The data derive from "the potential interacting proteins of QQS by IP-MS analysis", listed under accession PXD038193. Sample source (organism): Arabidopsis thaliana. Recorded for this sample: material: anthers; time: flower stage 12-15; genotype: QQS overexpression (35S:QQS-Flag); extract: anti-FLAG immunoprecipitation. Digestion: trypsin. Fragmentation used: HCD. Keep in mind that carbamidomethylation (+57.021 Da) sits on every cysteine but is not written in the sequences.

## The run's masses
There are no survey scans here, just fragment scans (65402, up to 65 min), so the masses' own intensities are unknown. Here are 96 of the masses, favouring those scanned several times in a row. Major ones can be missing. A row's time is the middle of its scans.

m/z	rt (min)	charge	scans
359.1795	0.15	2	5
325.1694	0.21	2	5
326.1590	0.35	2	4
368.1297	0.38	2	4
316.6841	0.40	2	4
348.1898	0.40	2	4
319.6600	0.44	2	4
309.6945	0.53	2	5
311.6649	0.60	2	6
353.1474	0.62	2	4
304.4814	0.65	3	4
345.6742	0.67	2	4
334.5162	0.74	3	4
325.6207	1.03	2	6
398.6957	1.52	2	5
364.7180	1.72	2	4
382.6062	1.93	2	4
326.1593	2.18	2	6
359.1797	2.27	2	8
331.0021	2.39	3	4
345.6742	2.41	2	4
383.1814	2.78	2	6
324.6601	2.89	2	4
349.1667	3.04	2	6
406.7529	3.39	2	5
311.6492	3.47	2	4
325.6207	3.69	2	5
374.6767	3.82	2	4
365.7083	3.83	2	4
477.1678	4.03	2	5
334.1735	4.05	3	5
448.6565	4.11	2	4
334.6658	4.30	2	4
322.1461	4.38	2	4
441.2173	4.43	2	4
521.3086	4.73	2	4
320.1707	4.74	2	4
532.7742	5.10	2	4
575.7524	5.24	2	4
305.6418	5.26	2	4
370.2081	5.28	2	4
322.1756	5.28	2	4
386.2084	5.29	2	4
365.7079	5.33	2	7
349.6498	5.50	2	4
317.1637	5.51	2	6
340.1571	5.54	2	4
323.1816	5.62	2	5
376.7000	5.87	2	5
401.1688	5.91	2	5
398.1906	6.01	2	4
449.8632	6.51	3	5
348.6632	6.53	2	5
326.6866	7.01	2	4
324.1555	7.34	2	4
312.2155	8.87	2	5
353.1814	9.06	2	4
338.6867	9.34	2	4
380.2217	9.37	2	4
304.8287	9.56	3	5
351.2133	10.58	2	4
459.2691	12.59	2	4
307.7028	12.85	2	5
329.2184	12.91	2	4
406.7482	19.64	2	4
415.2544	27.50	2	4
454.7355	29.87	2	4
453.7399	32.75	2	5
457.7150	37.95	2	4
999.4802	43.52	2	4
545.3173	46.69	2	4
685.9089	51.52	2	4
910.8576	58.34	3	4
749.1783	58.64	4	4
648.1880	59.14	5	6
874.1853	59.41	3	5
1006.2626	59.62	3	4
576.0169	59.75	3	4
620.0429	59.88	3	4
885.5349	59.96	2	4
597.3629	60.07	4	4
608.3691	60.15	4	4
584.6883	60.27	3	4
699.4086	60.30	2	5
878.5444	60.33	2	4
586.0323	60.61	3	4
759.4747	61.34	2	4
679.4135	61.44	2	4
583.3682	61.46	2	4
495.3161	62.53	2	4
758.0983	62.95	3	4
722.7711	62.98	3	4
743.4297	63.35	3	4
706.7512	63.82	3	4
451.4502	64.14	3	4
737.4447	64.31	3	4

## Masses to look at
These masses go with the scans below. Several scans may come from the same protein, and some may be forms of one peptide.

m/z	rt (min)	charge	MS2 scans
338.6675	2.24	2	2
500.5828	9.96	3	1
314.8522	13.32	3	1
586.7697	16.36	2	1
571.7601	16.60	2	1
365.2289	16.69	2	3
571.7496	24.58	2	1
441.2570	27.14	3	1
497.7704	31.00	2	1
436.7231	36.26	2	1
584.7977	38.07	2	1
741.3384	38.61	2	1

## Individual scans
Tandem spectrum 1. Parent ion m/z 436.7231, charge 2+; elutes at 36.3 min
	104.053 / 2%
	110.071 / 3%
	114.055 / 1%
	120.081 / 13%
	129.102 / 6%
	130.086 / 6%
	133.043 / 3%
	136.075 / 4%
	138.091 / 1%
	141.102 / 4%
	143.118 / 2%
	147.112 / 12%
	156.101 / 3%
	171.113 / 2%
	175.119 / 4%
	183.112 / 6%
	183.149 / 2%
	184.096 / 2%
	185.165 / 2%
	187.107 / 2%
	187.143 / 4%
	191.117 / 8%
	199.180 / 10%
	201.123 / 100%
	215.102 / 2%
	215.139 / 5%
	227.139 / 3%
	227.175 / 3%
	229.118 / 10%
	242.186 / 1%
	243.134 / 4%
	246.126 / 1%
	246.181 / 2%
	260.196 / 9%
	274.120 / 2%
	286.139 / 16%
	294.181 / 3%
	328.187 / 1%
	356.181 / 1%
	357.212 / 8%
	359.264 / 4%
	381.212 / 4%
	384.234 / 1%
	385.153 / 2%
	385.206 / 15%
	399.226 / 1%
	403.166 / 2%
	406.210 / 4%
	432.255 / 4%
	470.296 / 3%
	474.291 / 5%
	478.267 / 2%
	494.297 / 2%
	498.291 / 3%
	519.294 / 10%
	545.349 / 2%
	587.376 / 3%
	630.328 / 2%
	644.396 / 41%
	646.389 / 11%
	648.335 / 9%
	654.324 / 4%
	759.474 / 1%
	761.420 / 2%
Potential peptides:
1) AFCISFK (prob. 90%)
Source protein: hypothetical protein (AT9943_LOCUS1053, A0A7G2DS91) (or a close relative)
Explained peaks: 147.112 (y(1)), 294.181 (y(2)), 381.212 (y(3)), 494.297 (y(4)), 654.324 (y(5)), 129.102 (y(1)-18), 130.086 (y(1)-17), 191.117 (a(2)), 120.081 (Imm-F), 133.043 (Imm-C(cam))
Further peaks fit a co-eluting peptide: DLGLDVIK [z=2] - 229.118 (b(2)), 260.196 (y(2)), 286.139 (b(3)), 359.264 (y(3)), 399.226 (b(4)), 474.291 (y(4)), 587.376 (y(5)), 644.396 (y(6))

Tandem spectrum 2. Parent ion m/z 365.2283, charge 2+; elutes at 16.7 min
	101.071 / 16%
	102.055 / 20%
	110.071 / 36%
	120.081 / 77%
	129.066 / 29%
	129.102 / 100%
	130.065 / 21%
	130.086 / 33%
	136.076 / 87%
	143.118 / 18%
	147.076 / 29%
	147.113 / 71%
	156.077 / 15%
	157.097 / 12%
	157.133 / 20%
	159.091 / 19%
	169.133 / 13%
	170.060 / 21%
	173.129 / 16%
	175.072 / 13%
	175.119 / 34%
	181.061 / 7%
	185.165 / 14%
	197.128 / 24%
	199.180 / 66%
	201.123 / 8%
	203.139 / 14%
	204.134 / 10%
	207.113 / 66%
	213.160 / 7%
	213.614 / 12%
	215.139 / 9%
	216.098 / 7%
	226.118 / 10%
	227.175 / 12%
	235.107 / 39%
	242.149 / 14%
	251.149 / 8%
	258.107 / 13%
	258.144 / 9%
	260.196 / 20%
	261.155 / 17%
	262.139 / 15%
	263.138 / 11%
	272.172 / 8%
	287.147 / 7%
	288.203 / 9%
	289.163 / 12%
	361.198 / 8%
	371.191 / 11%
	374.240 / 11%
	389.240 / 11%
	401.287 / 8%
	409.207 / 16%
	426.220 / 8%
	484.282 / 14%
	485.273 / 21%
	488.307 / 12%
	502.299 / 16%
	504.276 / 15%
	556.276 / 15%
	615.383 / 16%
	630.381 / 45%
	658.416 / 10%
Potential peptides:
1) AGLVLEK (prob. 85%)
Source protein: K Homology domain-containing protein (At3g16230, A0A384KSP6)
Explained peaks: 147.113 (y(1)), 389.240 (y(3)), 488.307 (y(4)), 658.416 (y(6)), 129.066 (b(2)), 242.149 (b(3)), 129.102 (y(1)-18), 130.086 (y(1)-17), 258.144 (y(2)-18), 101.071 (a(2)), 102.055 (Imm-E)

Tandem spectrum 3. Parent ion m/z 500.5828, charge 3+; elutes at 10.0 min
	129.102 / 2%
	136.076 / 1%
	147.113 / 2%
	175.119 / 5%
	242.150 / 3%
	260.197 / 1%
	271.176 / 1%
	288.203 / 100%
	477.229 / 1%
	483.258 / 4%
Potential peptides:
1) KPPGGGLGGGGGMGSEGK (prob. 60%)
Source protein: Zinc finger CCCH domain-containing protein 36 (At3g12130, Q9C7C3), if the peptide is right
Explained peaks: 147.113 (y(1)), 477.229 (y(5)), 129.102 (y(1)-18)

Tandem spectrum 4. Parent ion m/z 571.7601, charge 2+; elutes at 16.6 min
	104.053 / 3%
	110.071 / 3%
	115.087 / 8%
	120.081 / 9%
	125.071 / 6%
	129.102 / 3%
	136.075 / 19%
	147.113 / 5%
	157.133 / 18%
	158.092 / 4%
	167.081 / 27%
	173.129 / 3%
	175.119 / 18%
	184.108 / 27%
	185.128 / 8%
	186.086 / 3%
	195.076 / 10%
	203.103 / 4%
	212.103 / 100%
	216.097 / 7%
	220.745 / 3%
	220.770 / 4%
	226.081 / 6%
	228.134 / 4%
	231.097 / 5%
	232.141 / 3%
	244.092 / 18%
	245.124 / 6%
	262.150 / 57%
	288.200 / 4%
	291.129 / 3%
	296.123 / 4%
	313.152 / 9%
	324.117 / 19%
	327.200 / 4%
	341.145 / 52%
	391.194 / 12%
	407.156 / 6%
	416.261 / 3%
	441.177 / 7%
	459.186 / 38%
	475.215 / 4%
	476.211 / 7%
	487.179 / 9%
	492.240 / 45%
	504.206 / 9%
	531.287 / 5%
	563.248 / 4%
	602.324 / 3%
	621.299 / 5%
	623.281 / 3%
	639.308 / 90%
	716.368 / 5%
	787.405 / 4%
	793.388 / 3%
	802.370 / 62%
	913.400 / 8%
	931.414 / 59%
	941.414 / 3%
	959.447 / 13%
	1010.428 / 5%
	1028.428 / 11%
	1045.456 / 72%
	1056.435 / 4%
Potential peptides: unknown

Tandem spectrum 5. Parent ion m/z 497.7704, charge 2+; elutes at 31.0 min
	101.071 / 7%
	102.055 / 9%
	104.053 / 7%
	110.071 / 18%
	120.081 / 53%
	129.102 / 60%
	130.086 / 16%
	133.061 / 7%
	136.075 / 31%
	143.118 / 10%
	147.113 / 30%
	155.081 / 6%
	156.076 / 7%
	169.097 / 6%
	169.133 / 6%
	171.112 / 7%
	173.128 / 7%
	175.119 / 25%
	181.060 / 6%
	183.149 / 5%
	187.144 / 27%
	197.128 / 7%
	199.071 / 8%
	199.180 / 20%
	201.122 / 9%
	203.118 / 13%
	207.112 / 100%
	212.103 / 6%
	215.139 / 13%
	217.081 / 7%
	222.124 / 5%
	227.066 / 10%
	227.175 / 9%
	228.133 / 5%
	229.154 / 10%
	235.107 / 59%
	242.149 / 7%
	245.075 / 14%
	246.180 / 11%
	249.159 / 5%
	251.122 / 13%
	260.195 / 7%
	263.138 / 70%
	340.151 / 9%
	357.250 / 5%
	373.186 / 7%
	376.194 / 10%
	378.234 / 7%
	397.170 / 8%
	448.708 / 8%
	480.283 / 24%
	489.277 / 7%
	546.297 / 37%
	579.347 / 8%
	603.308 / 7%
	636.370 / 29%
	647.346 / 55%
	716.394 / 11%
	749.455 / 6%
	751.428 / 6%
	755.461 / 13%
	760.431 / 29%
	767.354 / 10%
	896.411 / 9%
Potential peptides:
1) SFLTGLSNR (prob. 99%)
Source protein: Probable splicing factor 3A subunit 1 (At1g14650, Q8RXF1)
Explained peaks: 175.119 (y(1)), 376.194 (y(3)), 489.277 (y(4)), 546.297 (y(5)), 647.346 (y(6)), 760.431 (y(7)), 235.107 (b(2)), 207.112 (a(2)), 120.081 (Imm-F)

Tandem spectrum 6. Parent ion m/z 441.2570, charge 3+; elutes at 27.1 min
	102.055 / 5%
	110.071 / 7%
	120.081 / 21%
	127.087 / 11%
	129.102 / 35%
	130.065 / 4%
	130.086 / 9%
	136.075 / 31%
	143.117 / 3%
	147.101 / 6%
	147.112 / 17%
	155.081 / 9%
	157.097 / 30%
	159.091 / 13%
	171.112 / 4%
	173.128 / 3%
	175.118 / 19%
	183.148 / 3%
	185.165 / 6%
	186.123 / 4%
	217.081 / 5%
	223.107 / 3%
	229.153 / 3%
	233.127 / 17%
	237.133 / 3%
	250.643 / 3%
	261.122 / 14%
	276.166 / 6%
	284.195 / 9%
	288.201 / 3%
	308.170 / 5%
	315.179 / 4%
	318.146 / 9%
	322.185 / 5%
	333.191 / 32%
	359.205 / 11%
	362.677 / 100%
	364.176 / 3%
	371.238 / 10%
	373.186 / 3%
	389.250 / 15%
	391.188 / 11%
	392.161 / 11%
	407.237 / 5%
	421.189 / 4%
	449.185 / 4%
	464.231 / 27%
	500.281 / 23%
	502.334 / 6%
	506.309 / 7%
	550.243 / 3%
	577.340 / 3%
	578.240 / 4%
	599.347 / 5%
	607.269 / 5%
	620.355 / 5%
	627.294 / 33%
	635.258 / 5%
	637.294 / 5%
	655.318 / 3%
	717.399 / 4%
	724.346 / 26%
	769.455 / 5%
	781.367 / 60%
Potential peptides:
1) VHAVVANELLTR (prob. 90%)
Source protein: hypothetical protein (AT9943_LOCUS1053, A0A7G2DS91)
Explained peaks: 175.118 (y(1)), 276.166 (y(2)), 389.250 (y(3)), 502.334 (y(4)), 237.133 (b(2)), 308.170 (b(3)), 407.237 (b(4)), 506.309 (b(5)), 577.340 (b(6)), 371.238 (y(3)-18), 186.123 (y(3)-18^2), 102.055 (Imm-E), 110.071 (Imm-H)

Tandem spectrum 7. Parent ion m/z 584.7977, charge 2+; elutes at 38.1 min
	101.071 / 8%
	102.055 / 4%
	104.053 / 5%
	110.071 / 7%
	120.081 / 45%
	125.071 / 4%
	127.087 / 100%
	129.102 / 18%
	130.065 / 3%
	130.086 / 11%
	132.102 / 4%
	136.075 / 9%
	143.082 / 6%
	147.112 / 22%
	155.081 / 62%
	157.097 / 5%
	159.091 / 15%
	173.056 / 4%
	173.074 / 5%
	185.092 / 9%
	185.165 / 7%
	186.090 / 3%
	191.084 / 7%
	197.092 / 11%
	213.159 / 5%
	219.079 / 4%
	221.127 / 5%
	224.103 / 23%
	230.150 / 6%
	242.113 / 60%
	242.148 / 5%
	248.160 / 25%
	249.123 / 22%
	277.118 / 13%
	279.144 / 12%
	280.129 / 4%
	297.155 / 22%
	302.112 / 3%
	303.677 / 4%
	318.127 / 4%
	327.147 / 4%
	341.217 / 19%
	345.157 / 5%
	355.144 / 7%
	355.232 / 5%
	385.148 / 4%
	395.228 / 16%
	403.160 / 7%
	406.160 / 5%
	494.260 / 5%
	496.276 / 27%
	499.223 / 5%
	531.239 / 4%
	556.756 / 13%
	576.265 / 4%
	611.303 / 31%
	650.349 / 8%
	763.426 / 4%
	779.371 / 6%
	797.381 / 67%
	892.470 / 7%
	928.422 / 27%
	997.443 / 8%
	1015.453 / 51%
Potential peptides:
1) FEELGVEFAK (prob. 99%)
Source protein: Lactoylglutathione lyase (AT9943_LOCUS651, A0A7G2DSV9)
Explained peaks: 147.112 (y(1)), 494.260 (y(4)), 650.349 (y(6)), 763.426 (y(7)), 892.470 (y(8)), 277.118 (b(2)), 406.160 (b(3)), 576.265 (b(5)), 129.102 (y(1)-18), 130.086 (y(1)-17), 249.123 (a(2)), 102.055 (Imm-E), 120.081 (Imm-F)
Further peaks fit a co-eluting peptide: GPSMWDTFTK [z=2] - 155.081 (b(2)), 242.113 (b(3)), 248.160 (y(2)), 395.228 (y(3)), 496.276 (y(4)), 611.303 (y(5)), 797.381 (y(6)), 928.422 (y(7)), 1015.453 (y(8))

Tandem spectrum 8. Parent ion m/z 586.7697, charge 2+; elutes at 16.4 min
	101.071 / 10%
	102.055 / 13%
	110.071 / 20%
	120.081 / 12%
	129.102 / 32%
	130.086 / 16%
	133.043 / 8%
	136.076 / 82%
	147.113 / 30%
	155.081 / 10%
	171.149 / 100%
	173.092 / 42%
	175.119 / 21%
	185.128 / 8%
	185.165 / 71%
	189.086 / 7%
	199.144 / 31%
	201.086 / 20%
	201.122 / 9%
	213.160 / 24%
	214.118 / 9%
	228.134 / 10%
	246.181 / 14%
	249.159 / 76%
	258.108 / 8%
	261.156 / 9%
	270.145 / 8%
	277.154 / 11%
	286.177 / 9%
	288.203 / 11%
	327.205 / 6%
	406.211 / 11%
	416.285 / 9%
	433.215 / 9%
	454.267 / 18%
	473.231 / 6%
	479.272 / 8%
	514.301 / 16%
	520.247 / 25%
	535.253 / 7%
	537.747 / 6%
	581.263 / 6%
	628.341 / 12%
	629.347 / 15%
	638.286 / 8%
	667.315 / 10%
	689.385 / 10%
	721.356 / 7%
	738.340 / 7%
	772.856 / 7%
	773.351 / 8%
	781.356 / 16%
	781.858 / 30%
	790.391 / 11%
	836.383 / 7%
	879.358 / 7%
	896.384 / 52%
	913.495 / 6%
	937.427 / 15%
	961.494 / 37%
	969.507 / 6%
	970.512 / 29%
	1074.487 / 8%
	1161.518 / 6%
Potential peptides:
1) YIDNFSSGNR (prob. 99%)
Source protein: hypothetical protein (AT9943_LOCUS1053, A0A7G2DS91) (or a close relative)
Explained peaks: 175.119 (y(1)), 433.215 (y(4)), 520.247 (y(5)), 667.315 (y(6)), 781.356 (y(7)), 896.384 (y(8)), 277.154 (b(2)), 879.358 (y(8)-17), 249.159 (a(2)), 120.081 (Imm-F), 136.076 (Imm-Y)
Further peaks fit a co-eluting peptide: VVSSLNSHTDSVECVK [z=3] - 147.113 (y(1)), 199.144 (b(2)), 246.181 (y(2)), 286.177 (b(3)), 406.211 (y(3)), 535.253 (y(4)), 721.356 (y(6)), 836.383 (y(7)), 937.427 (y(8)), 1074.487 (y(9)), 1161.518 (y(10))

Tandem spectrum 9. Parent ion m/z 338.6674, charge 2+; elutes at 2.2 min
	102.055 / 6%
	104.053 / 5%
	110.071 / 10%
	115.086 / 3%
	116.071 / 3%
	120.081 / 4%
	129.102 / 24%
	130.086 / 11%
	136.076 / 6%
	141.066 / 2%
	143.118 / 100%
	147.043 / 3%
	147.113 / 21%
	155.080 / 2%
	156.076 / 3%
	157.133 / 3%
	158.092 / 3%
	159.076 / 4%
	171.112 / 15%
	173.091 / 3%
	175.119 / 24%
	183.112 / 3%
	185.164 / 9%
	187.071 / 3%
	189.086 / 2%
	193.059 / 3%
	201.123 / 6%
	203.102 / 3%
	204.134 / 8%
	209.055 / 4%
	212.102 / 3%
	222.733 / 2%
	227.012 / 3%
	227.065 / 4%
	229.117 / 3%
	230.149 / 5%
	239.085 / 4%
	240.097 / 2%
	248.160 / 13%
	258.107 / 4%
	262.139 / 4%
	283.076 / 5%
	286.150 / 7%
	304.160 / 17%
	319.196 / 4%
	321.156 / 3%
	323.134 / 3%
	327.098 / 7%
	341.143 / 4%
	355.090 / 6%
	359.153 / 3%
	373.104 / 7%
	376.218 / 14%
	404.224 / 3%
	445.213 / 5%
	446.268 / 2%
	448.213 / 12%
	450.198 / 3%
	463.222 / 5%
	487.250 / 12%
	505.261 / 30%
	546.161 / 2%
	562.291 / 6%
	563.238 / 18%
Potential peptides: no peptide assigned

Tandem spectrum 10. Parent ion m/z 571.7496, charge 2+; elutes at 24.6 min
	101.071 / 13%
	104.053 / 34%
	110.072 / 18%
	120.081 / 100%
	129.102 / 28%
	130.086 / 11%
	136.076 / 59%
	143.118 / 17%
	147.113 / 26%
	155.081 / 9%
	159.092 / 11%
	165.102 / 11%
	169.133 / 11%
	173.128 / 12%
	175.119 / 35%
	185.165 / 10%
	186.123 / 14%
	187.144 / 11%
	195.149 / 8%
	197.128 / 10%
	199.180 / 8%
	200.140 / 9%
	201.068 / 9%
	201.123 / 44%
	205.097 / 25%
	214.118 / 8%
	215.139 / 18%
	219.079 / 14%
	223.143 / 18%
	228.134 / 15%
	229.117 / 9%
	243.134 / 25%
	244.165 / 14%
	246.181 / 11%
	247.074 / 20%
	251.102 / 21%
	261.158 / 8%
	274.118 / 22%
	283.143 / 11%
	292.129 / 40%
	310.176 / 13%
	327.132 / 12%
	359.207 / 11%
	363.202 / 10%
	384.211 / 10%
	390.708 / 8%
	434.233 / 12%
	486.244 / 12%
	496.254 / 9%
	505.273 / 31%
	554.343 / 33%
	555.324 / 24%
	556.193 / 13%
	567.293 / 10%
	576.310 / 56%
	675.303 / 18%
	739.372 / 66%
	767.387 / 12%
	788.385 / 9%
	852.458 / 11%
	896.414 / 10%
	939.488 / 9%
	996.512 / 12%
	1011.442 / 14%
Potential peptides:
1) MDEAEAWYK (prob. 90%)
Source protein: Small ribosomal subunit protein mS78 (rPPR3a) (At1g55890, Q9LG23)
Explained peaks: 147.113 (y(1)), 310.176 (y(2)), 496.254 (y(3)), 567.293 (y(4)), 896.414 (y(7)), 1011.442 (y(8)), 247.074 (b(2)), 129.102 (y(1)-18), 130.086 (y(1)-17), 219.079 (a(2)), 104.053 (Imm-M), 136.076 (Imm-Y), 159.092 (Imm-W)

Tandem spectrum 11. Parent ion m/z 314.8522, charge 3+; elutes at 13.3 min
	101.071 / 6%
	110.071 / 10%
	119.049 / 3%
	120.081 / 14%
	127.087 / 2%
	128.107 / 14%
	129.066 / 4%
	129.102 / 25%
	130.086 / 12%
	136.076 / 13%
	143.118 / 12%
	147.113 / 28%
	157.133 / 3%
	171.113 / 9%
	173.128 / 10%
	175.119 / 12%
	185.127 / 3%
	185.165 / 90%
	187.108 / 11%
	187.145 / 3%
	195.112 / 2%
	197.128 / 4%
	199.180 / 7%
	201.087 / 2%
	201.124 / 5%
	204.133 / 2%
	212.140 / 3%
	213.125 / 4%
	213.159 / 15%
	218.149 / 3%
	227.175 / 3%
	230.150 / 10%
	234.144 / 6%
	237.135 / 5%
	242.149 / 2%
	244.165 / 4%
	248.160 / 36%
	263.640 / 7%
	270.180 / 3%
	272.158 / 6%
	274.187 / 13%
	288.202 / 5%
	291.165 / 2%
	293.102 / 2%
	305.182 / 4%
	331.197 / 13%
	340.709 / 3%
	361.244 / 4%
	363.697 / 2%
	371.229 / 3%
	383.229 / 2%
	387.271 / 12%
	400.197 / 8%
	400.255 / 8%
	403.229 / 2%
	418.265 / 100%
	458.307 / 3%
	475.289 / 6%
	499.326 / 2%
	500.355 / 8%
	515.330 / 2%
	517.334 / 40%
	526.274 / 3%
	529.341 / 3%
Potential peptides:
1) YVHVIPSK (prob. 90%)
Source protein: hypothetical protein (AT9943_LOCUS1053, A0A7G2DS91)
Explained peaks: 147.113 (y(1)), 234.144 (y(2)), 331.197 (y(3)), 340.709 (y(6)^2), 400.197 (b(3)), 129.102 (y(1)-18), 130.086 (y(1)-17), 110.071 (Imm-H), 136.076 (Imm-Y)

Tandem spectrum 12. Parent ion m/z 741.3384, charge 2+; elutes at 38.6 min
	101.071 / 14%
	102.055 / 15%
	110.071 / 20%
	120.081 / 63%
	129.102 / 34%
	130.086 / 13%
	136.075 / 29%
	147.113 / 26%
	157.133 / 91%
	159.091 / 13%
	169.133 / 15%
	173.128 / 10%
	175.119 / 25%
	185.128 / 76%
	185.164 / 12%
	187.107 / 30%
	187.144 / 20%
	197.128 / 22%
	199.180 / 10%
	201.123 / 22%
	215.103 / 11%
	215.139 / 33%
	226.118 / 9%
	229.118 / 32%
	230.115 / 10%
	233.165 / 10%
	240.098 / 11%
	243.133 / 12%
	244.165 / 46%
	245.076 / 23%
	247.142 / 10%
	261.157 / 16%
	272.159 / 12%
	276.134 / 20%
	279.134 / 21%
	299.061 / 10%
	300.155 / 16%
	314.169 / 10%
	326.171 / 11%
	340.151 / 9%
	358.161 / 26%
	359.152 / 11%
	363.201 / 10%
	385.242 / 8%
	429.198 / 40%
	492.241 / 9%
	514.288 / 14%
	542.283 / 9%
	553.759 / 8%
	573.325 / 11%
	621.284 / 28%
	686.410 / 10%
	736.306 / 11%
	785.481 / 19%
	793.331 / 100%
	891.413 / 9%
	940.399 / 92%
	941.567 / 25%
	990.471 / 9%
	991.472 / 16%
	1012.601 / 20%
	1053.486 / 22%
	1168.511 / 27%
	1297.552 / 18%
Potential peptides:
1) ALEDLFGDEETSR (prob. 99%)
Source protein: hypothetical protein (AT9943_LOCUS1053, A0A7G2DS91)
Explained peaks: 175.119 (y(1)), 363.201 (y(3)), 492.241 (y(4)), 621.284 (y(5)), 736.306 (y(6)), 793.331 (y(7)), 940.399 (y(8)), 1053.486 (y(9)), 1168.511 (y(10)), 1297.552 (y(11)), 185.128 (b(2)), 314.169 (b(3)), 429.198 (b(4)), 542.283 (b(5)), 157.133 (a(2)), 514.288 (a(5)), 201.123 (int. DL-28), 215.139 (int. LE-28), 229.118 (int. DL), 233.165 (int. LF-28), 243.133 (int. LE), 245.076 (int. ED), 261.157 (int. LF), 340.151 (int. LED-18), 358.161 (int. LED), 102.055 (Imm-E), 120.081 (Imm-F)

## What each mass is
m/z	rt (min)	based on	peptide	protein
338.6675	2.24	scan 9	not assigned	-
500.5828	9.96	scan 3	KPPGGGLGGGGGMGSEGK (uncertain)	At3g12130, if the peptide is right
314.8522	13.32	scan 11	YVHVIPSK	hypothetical protein (A0A7G2DS91)
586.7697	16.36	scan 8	YIDNFSSGNR	hypothetical protein (A0A7G2DS91) (or a close relative)
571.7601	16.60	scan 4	not assigned	-
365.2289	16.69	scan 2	AGLVLEK	K Homology domain-containing protein (A0A384KSP6)
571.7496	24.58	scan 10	MDEAEAWYK	At1g55890
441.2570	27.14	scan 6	VHAVVANELLTR	hypothetical protein (A0A7G2DS91)
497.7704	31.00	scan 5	SFLTGLSNR	At1g14650
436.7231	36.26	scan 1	AFCISFK	hypothetical protein (A0A7G2DS91) (or a close relative)
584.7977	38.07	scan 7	FEELGVEFAK	Lactoylglutathione lyase (A0A7G2DSV9)
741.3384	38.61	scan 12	ALEDLFGDEETSR	hypothetical protein (A0A7G2DS91)

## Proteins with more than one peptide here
- Scans 1, 6, 8, 11 and 12: 5 peptides of hypothetical protein (AT9943_LOCUS1053, A0A7G2DS91). These scans cover residues 1058-1067, 1222-1228, 1249-1260, 1444-1456 and 1566-1573 of its 1931 residues. 2 of the peptides could also come from a close relative.